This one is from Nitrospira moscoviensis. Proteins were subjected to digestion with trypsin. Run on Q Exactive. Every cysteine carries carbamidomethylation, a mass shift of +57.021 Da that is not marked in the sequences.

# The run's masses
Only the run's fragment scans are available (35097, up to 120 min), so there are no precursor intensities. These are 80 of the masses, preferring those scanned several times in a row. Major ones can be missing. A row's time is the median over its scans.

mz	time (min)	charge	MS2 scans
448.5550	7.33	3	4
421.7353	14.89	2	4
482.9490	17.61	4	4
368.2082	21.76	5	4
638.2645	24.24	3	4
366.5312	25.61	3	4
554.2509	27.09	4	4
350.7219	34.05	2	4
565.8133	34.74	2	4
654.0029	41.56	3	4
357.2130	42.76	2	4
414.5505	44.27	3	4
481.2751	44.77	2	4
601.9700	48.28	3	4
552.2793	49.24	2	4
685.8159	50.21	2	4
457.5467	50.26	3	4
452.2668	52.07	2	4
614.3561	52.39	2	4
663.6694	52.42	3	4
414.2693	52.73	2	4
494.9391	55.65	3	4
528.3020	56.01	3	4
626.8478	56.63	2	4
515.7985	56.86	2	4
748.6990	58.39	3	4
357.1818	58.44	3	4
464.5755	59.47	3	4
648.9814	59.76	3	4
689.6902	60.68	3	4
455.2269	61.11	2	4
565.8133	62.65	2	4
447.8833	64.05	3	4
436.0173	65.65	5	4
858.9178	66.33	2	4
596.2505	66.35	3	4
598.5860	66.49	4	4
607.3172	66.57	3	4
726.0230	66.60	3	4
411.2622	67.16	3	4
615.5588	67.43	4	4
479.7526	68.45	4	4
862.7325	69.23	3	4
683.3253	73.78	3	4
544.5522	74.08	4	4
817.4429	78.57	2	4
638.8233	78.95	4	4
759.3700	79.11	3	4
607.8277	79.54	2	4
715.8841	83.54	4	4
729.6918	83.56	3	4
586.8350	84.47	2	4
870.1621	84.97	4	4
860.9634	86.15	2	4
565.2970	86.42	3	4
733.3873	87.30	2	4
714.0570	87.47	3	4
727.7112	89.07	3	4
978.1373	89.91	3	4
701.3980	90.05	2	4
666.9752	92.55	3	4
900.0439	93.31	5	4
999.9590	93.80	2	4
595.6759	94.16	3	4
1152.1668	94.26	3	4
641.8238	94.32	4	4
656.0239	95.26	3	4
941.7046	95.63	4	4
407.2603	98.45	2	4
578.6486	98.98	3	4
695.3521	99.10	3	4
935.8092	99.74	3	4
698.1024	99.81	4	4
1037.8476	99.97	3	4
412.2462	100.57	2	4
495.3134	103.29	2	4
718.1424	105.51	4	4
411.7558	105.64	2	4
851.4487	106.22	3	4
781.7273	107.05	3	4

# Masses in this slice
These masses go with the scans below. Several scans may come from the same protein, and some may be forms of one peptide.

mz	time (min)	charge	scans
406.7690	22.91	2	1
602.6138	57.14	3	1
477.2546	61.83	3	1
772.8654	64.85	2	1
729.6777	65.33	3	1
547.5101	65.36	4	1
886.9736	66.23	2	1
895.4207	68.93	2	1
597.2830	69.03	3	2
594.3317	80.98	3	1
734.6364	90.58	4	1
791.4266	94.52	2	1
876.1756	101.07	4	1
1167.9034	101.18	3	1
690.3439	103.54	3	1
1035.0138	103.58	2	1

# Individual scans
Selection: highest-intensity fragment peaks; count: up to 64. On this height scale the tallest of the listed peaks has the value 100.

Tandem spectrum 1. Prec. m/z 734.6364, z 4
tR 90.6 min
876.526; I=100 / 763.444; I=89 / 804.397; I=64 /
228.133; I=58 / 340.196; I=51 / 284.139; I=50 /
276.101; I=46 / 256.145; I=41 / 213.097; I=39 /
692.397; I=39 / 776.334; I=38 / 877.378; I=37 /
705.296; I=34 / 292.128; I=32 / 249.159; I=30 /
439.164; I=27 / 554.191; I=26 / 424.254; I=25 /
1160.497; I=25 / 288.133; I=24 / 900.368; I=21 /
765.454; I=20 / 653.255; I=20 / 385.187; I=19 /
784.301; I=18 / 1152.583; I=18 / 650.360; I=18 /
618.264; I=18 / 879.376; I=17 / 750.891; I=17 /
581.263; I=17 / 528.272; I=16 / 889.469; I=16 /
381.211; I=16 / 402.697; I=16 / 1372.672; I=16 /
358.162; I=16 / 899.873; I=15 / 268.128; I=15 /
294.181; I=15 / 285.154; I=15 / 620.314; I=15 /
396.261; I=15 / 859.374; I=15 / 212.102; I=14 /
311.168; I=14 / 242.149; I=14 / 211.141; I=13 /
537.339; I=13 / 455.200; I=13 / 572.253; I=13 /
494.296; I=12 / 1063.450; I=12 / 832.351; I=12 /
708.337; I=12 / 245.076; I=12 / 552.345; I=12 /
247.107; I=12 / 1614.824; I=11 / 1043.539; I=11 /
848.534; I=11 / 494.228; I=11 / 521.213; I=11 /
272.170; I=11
ID: NLGAYLGLDELYIKNDTVNHPTLSFK
Posterior probability: 90%
From: Threonine synthase (thrC, A0A0K2GD70)
Matched peaks:
  228.133 b2
  692.397 y6
  1152.583 y20^2
  750.891 y13^2
  381.211 y3
  1372.672 y12
  268.128 b3-17
  294.181 y2
  285.154 b3
  494.296 y4
Looks chimeric with: M[Oxidation]QYDVMIPGGKPVGGLIPWTASYNQGH [z=4] - y2 213.097, b2 276.101, b3 439.164, y4 455.200, b4 554.191, y5 618.264, b5 653.255, y6 705.296, b6 784.301, y8 877.378, y9 1063.450

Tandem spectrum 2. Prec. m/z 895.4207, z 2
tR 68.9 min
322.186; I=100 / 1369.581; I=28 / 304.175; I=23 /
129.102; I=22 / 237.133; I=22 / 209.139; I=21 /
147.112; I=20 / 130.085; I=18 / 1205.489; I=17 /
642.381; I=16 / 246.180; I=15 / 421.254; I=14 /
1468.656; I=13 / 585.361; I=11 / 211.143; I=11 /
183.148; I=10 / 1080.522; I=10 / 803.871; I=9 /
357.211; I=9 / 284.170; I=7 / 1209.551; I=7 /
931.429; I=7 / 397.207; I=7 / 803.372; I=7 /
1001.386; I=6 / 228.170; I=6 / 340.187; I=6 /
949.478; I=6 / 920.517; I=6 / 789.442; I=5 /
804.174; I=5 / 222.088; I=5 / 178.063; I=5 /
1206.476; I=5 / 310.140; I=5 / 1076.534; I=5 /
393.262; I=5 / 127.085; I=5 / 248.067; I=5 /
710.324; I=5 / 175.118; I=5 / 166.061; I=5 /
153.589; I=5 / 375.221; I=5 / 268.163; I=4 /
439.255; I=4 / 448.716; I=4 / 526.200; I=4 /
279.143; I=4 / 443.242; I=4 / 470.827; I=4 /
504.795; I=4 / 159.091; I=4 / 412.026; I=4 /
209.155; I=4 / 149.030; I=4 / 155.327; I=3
ID: AIHVCEMCFGPLEVK
Posterior probability: 99%
From: Threonine synthase (thrC, A0A0K2GD70)
Matched peaks:
  322.186 b3
  1369.581 y11
  304.175 b3-18
  129.102 y1-18
  237.133 int(HV)
  209.139 int(HV-28)
  147.112 y1
  130.085 y1-17
  1205.489 b10
  642.381 y6
  246.180 y2
  421.254 b4
  1468.656 y12
  585.361 y5
  211.143 int(PL)
  183.148 int(PL-28)
  1080.522 y9
  803.871 y13^2+i
  357.211 y3-18
  1209.551 y10
  397.207 int(GPLE)
  803.372 y13^2
  1001.386 b8
  228.170 y2-18
  340.187 int(PLE)
  949.478 y8
  789.442 y7
  393.262 a4
  710.324 b6
  375.221 y3
  268.163 int(GPL)
  439.255 int(PLEV)

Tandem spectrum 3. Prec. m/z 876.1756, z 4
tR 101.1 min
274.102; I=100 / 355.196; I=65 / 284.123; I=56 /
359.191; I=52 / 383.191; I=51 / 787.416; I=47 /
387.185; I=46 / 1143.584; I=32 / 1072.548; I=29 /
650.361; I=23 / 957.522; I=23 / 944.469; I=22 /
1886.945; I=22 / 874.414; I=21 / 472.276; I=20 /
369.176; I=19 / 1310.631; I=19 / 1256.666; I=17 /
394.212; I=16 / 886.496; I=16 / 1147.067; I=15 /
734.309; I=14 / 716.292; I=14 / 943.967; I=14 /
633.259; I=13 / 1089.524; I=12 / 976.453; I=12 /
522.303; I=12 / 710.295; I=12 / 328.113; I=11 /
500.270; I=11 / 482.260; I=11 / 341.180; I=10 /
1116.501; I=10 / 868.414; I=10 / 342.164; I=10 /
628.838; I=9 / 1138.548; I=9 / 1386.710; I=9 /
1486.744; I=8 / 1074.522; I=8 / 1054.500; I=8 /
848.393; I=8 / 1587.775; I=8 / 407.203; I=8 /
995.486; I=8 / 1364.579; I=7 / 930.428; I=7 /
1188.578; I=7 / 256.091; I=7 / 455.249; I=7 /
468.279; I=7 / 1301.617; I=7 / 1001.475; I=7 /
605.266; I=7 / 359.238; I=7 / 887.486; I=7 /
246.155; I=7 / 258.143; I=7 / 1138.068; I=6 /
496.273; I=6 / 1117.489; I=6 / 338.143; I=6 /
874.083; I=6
ID: SEGLLPEGVPDDPAHTPAMTTELADAVHQYLAR
Posterior probability: 99%
From: 4-alpha-glucanotransferase (malQ, A0A0K2G9G5)
Matched peaks:
  274.102 b3
  284.123 int(PEG)
  359.191 a4
  383.191 int(PEGV)
  787.416 y6
  387.185 b4
  1143.584 y10
  1072.548 y9
  650.361 y5
  957.522 y8
  944.469 y17^2+i
  1886.945 y17
  472.276 a5
  369.176 b4-18
  1310.631 y24^2
  1256.666 y11
  394.212 y6^2
  1147.067 y21^2
  943.967 y17^2
  633.259 int(PDDPAH)
  522.303 y4
  328.113 int(PDD)
  500.270 b5
  482.260 b5-18
  628.838 y11^2
  1138.548 y21-17^2
  1054.500 y19-17^2
  407.203 int(PAHT)
  256.091 b3-18
  1301.617 y24-18^2
  1001.475 y28^3
  359.238 y3
  246.155 y2
  1138.068 y21-18^2
  874.083 y24^3

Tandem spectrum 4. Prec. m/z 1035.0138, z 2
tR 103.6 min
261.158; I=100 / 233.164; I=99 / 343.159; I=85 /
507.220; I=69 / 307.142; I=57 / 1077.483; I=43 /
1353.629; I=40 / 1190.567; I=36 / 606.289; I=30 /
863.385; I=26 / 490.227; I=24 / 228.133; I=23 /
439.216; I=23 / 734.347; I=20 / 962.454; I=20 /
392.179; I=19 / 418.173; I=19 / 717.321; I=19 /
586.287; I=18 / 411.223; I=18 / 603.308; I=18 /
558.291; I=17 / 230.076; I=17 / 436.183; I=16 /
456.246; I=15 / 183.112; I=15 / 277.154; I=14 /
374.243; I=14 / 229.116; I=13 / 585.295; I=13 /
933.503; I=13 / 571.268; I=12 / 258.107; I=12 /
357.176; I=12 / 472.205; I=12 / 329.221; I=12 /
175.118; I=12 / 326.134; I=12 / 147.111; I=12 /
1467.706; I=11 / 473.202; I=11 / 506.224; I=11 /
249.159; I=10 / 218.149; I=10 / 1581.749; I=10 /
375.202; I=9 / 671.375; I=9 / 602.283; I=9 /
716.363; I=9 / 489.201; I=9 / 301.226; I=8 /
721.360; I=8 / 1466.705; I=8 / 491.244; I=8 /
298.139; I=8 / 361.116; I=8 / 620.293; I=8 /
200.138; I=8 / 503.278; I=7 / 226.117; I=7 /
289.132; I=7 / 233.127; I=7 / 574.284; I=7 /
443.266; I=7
ID: LFLNDLYIDVEQVAECK
Posterior probability: 99%
From: 4-alpha-glucanotransferase (malQ, A0A0K2G9G5)
Matched peaks:
  261.158 b2
  233.164 a2
  343.159 int(LND)
  507.220 y4
  307.142 y2
  1077.483 y9
  1353.629 y11
  1190.567 y10
  606.289 y5
  863.385 y7
  490.227 int(FLND)
  228.133 int(LN)
  734.347 y6
  962.454 y8
  392.179 int(DLY)
  418.173 y3-18
  717.321 y6-17
  586.287 b5-17
  603.308 b5
  230.076 int(ND)
  436.183 y3
  456.246 int(LNDL)
  277.154 int(LY)
  374.243 b3
  229.116 int(DL)
  585.295 b5-18
  258.107 int(EQ)
  357.176 int(VEQ)
  472.205 int(DVEQ)
  147.111 y1
  1467.706 y12+i
  506.224 int(NDLY)
  249.159 int(LY-28)
  1581.749 y13
  375.202 int(FLN)
  1466.705 y12
  491.244 int(YIDV)
  361.116 int(AEC)
  200.138 int(LN-28)
  289.132 y2-18

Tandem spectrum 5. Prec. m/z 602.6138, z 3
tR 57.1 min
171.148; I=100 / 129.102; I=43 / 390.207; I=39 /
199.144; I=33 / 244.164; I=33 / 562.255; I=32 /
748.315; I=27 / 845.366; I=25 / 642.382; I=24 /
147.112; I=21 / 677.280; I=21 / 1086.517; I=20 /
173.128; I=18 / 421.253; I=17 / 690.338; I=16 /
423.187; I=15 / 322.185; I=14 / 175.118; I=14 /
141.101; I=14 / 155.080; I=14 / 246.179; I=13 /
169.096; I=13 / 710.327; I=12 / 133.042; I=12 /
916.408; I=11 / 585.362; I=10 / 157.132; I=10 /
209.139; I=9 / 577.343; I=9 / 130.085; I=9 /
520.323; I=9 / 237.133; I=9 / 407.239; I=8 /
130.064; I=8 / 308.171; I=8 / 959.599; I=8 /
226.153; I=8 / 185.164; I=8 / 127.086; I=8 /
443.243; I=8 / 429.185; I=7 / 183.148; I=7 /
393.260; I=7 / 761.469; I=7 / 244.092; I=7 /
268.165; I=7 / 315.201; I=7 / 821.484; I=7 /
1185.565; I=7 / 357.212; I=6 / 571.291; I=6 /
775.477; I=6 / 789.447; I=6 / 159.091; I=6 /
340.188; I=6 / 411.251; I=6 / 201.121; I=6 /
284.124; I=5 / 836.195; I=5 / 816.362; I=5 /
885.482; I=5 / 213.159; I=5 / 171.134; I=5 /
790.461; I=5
Compared with scan 2, this peptide measures about 15.99 Da heavier. Recurring here: scan 2's b3, b4, b6, y1, y2, y5, y6 and y7.
ID: AIHVCEM[Oxidation]CFGPLEVK
Posterior probability: 99%
From: Threonine synthase (thrC, A0A0K2GD70)
Matched peaks:
  129.102 y1-18
  642.382 y6
  147.112 y1
  421.253 b4
  322.185 b3
  246.179 y2
  710.327 b6
  133.042 imm C(cam)
  585.362 y5
  157.132 a2
  130.085 y1-17
  429.185 b7^2
  393.260 a4
  357.212 y3-18
  789.447 y7

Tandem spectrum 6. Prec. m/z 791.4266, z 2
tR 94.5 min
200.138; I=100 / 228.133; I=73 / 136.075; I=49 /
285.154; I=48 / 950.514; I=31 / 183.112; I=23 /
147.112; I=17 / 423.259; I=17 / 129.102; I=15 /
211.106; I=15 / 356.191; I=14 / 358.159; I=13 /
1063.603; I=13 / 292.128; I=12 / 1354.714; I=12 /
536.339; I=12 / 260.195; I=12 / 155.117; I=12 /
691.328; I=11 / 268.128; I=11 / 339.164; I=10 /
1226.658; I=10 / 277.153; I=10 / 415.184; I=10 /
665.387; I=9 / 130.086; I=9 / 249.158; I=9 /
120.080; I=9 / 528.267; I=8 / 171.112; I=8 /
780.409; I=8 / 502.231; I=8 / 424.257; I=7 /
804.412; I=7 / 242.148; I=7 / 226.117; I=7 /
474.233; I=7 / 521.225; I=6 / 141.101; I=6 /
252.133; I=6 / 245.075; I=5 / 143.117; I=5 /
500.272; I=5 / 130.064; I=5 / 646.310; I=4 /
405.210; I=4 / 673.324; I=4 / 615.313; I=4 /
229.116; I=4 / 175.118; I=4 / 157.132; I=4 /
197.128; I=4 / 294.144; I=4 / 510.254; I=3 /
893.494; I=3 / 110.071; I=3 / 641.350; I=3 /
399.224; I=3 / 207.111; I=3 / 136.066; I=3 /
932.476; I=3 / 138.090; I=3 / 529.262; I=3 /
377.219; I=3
ID: NLGAYLGLDELYIK
Posterior probability: 99%
From: Threonine synthase (thrC, A0A0K2GD70)
Matched peaks:
  200.138 a2
  228.133 b2
  136.075 imm Y
  285.154 b3
  950.514 y8
  147.112 y1
  423.259 y3
  129.102 y1-18
  211.106 b2-17
  356.191 b4
  358.159 int(LDE)
  1063.603 y9
  292.128 int(GAY)
  1354.714 y12
  536.339 y4
  260.195 y2
  268.128 b3-17
  339.164 b4-17
  1226.658 y10
  277.153 int(YL)
  415.184 int(GLDE)
  665.387 y5
  130.086 y1-17
  249.158 int(YL-28)
  171.112 int(LG)
  780.409 y6
  502.231 b5-17
  242.148 int(LGA)
  521.225 int(DELY)
  245.075 int(DE)
  143.117 int(LG-28)
  405.210 int(LGAY)
  615.313 b6-17
  229.116 int(LD)
  893.494 y7
  399.224 int(LGLD)

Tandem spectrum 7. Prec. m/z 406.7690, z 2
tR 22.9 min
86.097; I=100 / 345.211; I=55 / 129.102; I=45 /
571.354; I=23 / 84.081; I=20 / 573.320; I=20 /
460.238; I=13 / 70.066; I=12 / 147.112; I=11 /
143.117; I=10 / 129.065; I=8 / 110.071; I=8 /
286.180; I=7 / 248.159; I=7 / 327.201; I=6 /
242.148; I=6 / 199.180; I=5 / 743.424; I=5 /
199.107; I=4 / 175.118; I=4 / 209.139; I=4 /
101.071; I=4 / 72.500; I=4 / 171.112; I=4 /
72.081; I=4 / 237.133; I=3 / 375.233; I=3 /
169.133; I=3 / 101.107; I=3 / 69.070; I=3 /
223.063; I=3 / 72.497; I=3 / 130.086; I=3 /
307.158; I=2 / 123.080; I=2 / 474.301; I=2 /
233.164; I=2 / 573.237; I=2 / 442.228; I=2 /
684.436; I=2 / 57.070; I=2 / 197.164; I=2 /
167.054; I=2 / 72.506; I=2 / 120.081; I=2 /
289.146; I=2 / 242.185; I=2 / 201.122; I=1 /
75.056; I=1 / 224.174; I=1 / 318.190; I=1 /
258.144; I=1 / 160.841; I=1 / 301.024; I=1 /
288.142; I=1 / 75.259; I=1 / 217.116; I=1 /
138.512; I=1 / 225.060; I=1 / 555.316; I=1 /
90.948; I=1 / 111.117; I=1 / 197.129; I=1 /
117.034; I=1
ID: KLPVSLR
Posterior probability: 99%
From: 4-alpha-glucanotransferase (malQ, A0A0K2G9G5)
Matched peaks:
  86.097 imm L/I
  571.354 y5
  84.081 imm K-17
  70.066 imm P
  286.180 y5^2
  175.118 y1
  72.081 imm V
  375.233 y3
  101.107 a1
  474.301 y4
  684.436 y6
  242.185 b2
  224.174 b2-18
Looks chimeric with: AGIIDPTK [z=2] - b2 129.065, y1 147.112, b3 242.148, y2 248.159, y3 345.211, y4 460.238, y5 573.320, y7 743.424

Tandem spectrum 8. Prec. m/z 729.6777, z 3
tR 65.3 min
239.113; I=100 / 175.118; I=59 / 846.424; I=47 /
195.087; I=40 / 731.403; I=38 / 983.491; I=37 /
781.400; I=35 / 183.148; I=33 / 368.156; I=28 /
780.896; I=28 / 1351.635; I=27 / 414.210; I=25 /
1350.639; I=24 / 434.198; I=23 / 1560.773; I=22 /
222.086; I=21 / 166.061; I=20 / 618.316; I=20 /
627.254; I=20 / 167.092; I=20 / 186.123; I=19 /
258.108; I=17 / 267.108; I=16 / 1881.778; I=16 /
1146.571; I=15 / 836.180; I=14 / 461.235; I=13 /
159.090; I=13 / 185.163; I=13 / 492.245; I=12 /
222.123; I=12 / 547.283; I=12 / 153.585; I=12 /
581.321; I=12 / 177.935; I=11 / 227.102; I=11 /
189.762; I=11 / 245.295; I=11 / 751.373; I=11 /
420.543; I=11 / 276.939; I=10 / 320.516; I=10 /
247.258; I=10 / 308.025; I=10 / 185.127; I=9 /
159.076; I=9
ID: THEAGMPIGFYHDLALGSDR
Posterior probability: 99%
From: 4-alpha-glucanotransferase (malQ, A0A0K2G9G5)
Matched peaks:
  239.113 b2
  175.118 y1
  846.424 y8
  731.403 y7
  983.491 y9
  781.400 y14^2+i
  368.156 b3
  780.896 y14^2
  1351.635 y12+i
  1350.639 y12
  434.198 y4
  1560.773 y14
  618.316 y6
  627.254 b6
  258.108 int(EAG)
  267.108 int(HE)
  492.245 y9^2
  547.283 y5
  185.127 int(LA)

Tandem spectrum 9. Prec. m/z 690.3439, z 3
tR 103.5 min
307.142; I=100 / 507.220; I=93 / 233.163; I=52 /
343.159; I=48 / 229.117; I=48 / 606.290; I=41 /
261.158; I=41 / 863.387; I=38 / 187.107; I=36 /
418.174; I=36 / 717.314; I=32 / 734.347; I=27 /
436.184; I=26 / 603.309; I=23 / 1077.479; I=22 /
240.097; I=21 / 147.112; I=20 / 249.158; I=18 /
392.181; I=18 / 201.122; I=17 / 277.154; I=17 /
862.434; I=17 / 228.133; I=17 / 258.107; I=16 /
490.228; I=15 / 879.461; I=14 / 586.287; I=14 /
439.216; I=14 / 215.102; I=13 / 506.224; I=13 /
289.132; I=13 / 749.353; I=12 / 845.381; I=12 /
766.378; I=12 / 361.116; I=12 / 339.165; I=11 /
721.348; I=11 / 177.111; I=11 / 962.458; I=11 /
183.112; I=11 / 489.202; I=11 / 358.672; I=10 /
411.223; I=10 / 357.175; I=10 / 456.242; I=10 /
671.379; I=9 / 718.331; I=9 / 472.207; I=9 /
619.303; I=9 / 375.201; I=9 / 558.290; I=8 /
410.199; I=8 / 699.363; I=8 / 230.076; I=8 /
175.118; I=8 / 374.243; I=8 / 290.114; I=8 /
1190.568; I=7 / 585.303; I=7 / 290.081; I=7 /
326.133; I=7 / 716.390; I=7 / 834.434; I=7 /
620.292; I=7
The same neutral mass as scan 4, in a different charge state and at about the same time. Recurring here: that scan's y3, y4, y5, y6, y7, y8, y9 and y10.
ID: LFLNDLYIDVEQVAECK
Posterior probability: 99%
From: 4-alpha-glucanotransferase (malQ, A0A0K2G9G5)
Matched peaks:
  307.142 y2
  507.220 y4
  233.163 a2
  343.159 int(LND)
  229.117 int(DL)
  606.290 y5
  261.158 b2
  863.387 y7
  187.107 int(DV-28)
  418.174 y3-18
  717.314 y6-17
  734.347 y6
  436.184 y3
  603.309 b5
  1077.479 y9
  240.097 int(EQ-18)
  147.112 y1
  249.158 int(LY-28)
  392.181 int(DLY)
  201.122 int(DL-28)
  277.154 int(LY)
  862.434 b7-17
  228.133 int(LN)
  258.107 int(EQ)
  490.228 int(FLND)
  879.461 b7
  586.287 b5-17
  215.102 int(DV)
  506.224 int(NDLY)
  289.132 y2-18
  845.381 y7-18
  361.116 int(AEC)
  339.165 int(VEQ-18)
  962.458 y8
  358.672 y6-18^2
  357.175 int(VEQ)
  456.242 int(LNDL)
  375.201 int(FLN)
  699.363 b6-17
  230.076 int(ND)
  374.243 b3
  290.114 y2-17
  1190.568 y10
  585.303 b5-18
  290.081 int(EC)
  716.390 b6

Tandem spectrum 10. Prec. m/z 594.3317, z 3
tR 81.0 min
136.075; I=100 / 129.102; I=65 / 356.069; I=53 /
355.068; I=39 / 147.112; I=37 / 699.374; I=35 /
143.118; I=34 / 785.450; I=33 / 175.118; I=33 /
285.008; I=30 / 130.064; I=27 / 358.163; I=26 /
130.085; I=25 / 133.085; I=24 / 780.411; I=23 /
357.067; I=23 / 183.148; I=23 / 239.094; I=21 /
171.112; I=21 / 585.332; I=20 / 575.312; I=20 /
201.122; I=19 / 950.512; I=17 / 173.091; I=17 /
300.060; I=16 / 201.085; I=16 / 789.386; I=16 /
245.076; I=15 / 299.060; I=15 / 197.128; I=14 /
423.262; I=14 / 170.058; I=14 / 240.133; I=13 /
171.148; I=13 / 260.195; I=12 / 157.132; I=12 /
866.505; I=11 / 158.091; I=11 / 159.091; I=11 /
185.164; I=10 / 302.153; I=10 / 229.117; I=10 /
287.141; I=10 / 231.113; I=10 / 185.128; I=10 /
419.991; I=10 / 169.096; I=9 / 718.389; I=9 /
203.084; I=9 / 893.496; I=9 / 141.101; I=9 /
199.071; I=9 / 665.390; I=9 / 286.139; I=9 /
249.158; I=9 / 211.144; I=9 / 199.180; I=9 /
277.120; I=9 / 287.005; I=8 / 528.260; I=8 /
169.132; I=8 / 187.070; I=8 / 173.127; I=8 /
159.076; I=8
Against scan 6, the neutral mass is about 199.13 Da heavier. Recurring here: that scan's y1, y2, y3, y5, y6, y7 and y8.
ID: AKNLGAYLGLDELYIK
Posterior probability: 99%
From: Threonine synthase (thrC, A0A0K2GD70)
Matched peaks:
  136.075 imm Y
  129.102 y1-18
  147.112 y1
  358.163 int(LDE)
  130.085 y1-17
  780.411 y6
  950.512 y8
  423.262 y3
  260.195 y2
  718.389 b7
  893.496 y7
  665.390 y5
  286.139 int(GLD)

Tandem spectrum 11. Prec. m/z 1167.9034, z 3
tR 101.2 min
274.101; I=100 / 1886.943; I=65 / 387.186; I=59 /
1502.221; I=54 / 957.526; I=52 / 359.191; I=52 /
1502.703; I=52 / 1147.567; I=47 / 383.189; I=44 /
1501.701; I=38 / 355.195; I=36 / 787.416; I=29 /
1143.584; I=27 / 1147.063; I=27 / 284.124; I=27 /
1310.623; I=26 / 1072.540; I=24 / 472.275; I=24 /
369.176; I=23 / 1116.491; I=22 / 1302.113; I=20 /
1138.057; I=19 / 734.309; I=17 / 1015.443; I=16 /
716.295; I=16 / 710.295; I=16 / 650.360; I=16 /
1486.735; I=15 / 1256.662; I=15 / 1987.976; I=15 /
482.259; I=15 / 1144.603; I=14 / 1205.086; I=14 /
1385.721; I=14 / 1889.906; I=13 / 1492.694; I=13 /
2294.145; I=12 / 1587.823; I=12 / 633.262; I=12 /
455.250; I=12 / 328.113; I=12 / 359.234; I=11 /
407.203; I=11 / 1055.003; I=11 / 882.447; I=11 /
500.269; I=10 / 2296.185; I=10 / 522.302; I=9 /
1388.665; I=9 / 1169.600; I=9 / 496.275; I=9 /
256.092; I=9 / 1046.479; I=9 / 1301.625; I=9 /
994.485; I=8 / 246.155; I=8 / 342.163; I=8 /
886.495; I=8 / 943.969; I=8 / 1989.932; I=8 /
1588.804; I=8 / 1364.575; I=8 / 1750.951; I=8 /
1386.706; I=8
The same neutral mass as scan 3, at another charge and at about the same time. Shared peaks include scan 3's y8, y9, y10, y11, y17, y17^2, y21^2 and y24^2.
ID: SEGLLPEGVPDDPAHTPAMTTELADAVHQYLAR
Posterior probability: 99%
From: 4-alpha-glucanotransferase (malQ, A0A0K2G9G5)
Matched peaks:
  274.101 b3
  1886.943 y17
  387.186 b4
  957.526 y8
  359.191 a4
  1147.567 y21^2+i
  383.189 int(PEGV)
  1501.701 y28^2
  787.416 y6
  1143.584 y10
  1147.063 y21^2
  284.124 int(PEG)
  1310.623 y24^2
  1072.540 y9
  472.275 a5
  369.176 b4-18
  1302.113 y24-17^2
  1138.057 y21-18^2
  650.360 y5
  1486.735 y13
  1256.662 y11
  1987.976 y18
  482.259 b5-18
  1385.721 y12
  1492.694 y28-18^2
  1587.823 y14
  633.262 int(PDDPAH)
  328.113 int(PDD)
  359.234 y3
  407.203 int(PAHT)
  882.447 b9
  500.269 b5
  522.302 y4
  1388.665 y26^2
  256.092 b3-18
  1301.625 y24-18^2
  994.485 y18^2
  246.155 y2
  886.495 y7
  943.969 y17^2

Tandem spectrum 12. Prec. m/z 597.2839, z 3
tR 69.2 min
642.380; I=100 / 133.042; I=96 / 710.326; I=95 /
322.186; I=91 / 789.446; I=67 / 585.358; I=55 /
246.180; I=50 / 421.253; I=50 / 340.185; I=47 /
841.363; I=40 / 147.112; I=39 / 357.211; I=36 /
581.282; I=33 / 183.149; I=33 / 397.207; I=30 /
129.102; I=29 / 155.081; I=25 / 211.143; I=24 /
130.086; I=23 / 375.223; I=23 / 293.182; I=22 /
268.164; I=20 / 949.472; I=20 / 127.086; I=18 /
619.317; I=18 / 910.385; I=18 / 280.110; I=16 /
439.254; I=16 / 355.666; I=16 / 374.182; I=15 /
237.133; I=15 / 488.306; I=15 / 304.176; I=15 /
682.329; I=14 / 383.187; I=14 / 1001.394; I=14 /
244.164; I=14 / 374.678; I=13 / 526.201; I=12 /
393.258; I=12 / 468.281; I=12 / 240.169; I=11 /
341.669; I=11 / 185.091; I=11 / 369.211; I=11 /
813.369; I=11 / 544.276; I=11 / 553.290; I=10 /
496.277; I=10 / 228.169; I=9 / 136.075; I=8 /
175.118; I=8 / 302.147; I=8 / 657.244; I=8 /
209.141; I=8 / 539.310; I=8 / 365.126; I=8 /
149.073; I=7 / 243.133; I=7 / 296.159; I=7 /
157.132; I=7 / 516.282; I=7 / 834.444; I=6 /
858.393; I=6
The same neutral mass as scan 2, in a different charge state and at about the same time. Recurring here: that scan's b8, y1, y2, y3, y5, y6, y7 and y8.
ID: AIHVCEMCFGPLEVK
Posterior probability: 99%
From: Threonine synthase (thrC, A0A0K2GD70)
Matched peaks:
  642.380 y6
  133.042 imm C(cam)
  710.326 b6
  322.186 b3
  789.446 y7
  585.358 y5
  246.180 y2
  421.253 b4
  340.185 int(PLE)
  841.363 b7
  147.112 y1
  357.211 y3-18
  581.282 b5
  183.149 int(PL-28)
  397.207 int(GPLE)
  129.102 y1-18
  155.081 int(GP)
  211.143 int(PL)
  130.086 y1-17
  375.223 y3
  293.182 y5^2
  268.164 int(GPL)
  949.472 y8
  127.086 int(GP-28)
  439.254 int(PLEV)
  355.666 b6^2
  237.133 int(HV)
  488.306 y4
  304.176 b3-18
  682.329 a6
  1001.394 b8
  393.258 a4
  813.369 b14-18^2
  553.290 a5
  228.169 y2-18
  302.147 int(FGP)
  209.141 int(HV-28)
  365.126 int(CFG)
  243.133 int(LE)
  157.132 a2

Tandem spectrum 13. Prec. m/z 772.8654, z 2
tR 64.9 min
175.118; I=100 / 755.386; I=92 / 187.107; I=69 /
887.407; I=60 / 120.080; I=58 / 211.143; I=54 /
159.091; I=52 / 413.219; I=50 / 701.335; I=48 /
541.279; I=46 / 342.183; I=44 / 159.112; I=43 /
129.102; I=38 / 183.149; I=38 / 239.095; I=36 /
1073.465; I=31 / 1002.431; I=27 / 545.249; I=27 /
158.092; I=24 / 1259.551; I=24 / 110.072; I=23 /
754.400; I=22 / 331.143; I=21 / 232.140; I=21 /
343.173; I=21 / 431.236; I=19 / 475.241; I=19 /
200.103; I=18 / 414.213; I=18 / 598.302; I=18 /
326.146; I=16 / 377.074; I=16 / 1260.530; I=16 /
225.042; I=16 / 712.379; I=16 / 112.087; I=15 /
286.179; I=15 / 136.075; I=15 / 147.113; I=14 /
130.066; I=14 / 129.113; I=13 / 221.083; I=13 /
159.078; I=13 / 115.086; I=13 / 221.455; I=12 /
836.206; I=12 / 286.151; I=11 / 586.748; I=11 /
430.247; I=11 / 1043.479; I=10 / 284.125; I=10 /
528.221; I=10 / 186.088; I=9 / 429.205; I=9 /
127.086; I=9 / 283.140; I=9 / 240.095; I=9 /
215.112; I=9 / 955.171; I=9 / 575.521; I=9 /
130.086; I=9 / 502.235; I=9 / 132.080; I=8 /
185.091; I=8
ID: SVVWADWPEHYR
Posterior probability: 99%
From: 4-alpha-glucanotransferase (malQ, A0A0K2G9G5)
Matched peaks:
  175.118 y1
  187.107 b2
  887.407 y6
  159.091 imm W
  701.335 y5
  159.112 a2
  1073.465 y8
  1002.431 y7
  158.092 y1-17
  1259.551 y9
  110.072 imm H
  475.241 y3
  112.087 imm R-17
  286.179 b3
  136.075 imm Y
  129.113 imm R

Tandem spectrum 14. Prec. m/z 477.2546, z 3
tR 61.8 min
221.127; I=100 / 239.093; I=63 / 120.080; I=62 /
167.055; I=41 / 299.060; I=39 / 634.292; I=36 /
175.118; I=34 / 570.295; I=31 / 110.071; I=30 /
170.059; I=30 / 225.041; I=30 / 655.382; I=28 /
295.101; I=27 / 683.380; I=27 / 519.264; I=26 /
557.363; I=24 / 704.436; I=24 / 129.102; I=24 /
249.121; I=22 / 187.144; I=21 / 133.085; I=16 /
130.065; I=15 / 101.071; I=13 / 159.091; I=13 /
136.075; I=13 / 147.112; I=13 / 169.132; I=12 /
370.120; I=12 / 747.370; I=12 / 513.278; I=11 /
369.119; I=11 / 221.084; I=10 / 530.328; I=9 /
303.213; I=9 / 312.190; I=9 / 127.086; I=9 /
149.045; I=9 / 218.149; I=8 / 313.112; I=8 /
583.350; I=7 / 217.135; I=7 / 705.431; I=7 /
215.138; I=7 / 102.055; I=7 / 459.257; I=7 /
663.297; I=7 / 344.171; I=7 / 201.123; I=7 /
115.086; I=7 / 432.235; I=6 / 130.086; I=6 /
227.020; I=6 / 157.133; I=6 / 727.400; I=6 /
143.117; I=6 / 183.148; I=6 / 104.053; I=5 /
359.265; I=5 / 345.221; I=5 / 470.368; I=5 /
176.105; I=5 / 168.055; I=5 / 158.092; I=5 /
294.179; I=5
ID: QRLDGIIDSAWR
Posterior probability: 99%
From: UDP-glucose 4-epimerase (galE, A0A0K2GF41)
Matched peaks:
  634.292 y5
  175.118 y1
  570.295 b5
  655.382 a6
  683.380 b6
  519.264 y4
  101.071 a1
  159.091 imm W
  747.370 y6
  513.278 b4
  344.171 y2-17
  432.235 y3
  158.092 y1-17

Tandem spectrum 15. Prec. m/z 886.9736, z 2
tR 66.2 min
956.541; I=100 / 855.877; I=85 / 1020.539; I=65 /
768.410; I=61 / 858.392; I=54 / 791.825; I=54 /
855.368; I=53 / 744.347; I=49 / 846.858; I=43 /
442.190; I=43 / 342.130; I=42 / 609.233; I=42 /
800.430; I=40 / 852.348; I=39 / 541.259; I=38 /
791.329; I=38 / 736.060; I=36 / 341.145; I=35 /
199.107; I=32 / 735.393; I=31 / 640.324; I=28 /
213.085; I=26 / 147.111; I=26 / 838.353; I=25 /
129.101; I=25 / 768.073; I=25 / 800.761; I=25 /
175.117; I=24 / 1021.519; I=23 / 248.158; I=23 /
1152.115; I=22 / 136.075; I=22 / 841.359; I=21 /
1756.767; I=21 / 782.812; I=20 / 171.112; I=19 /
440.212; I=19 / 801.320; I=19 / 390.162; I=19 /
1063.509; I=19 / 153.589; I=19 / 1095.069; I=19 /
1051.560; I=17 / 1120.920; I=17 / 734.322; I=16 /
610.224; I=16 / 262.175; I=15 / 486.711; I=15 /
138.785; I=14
ID: TPDQVVIPM[Oxidation]ASGSLLTK
Posterior probability: 90%
From: Threonine synthase (thrC, A0A0K2GD70)
Matched peaks:
  1020.539 y10
  442.190 b4
  541.259 b5
  199.107 b2
  735.393 b7-18
  640.324 b6
  147.111 y1
  129.101 y1-18
  248.158 y2
  171.112 a2

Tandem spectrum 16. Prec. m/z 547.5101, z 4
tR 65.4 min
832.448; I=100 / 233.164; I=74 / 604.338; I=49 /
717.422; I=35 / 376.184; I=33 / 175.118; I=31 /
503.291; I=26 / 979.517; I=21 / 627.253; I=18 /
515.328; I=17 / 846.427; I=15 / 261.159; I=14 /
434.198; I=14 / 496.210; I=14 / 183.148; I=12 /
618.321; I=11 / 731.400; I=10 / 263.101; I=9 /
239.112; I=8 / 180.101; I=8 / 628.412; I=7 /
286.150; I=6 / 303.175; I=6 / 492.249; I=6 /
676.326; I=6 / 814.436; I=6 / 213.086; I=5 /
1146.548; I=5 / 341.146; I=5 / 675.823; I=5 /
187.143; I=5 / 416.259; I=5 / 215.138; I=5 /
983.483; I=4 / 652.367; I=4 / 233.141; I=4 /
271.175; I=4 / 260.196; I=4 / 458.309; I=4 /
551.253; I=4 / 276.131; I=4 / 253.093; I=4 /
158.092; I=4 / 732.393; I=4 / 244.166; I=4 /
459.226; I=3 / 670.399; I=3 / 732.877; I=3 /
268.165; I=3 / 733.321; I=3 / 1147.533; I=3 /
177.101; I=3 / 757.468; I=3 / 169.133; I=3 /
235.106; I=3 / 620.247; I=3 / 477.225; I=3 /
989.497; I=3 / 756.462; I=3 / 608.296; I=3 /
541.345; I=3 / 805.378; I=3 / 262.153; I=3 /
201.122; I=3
Same neutral mass as scan 8, at another charge and at about the same time. Shared peaks include that scan's b6, y1, y4, y6, y7, y8, y9 and y9^2.
ID: THEAGMPIGFYHDLALGSDR
Posterior probability: 99%
From: 4-alpha-glucanotransferase (malQ, A0A0K2G9G5)
Matched peaks:
  175.118 y1
  627.253 b6
  846.427 y8
  434.198 y4
  496.210 b5
  618.321 y6
  731.400 y7
  239.112 b2
  492.249 y9^2
  676.326 y12^2+i
  1146.548 y10
  675.823 y12^2
  983.483 y9
  158.092 y1-17
  268.165 int(PIG)

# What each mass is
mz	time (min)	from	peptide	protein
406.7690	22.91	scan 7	KLPVSLR	malQ
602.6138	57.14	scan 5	AIHVCEM[Oxidation]CFGPLEVK	thrC
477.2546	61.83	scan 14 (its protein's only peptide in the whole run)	QRLDGIIDSAWR	galE (rests on one peptide)
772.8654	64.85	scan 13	SVVWADWPEHYR	malQ
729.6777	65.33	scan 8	THEAGMPIGFYHDLALGSDR	malQ
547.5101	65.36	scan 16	THEAGMPIGFYHDLALGSDR	malQ
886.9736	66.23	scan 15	TPDQVVIPM[Oxidation]ASGSLLTK	thrC
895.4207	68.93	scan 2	AIHVCEMCFGPLEVK	thrC
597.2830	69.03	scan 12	AIHVCEMCFGPLEVK	thrC
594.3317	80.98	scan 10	AKNLGAYLGLDELYIK	thrC
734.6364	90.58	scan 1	NLGAYLGLDELYIKNDTVNHPTLSFK	thrC
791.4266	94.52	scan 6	NLGAYLGLDELYIK	thrC
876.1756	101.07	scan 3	SEGLLPEGVPDDPAHTPAMTTELADAVHQYLAR	malQ
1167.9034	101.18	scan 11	SEGLLPEGVPDDPAHTPAMTTELADAVHQYLAR	malQ
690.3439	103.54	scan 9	LFLNDLYIDVEQVAECK	malQ
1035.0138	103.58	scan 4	LFLNDLYIDVEQVAECK	malQ

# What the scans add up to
- Scans 1, 2, 5, 6, 10, 12 and 15: 5 peptides of Threonine synthase (thrC, A0A0K2GD70). These scans cover residues 20-34, 83-110 and 228-244 of its 416 residues.
- Scans 3, 4, 7, 8, 9, 11, 13 and 16: 5 peptides of 4-alpha-glucanotransferase (malQ, A0A0K2G9G5). These scans cover residues 254-270, 370-381, 420-439, 654-686 and 721-727 of its 749 residues.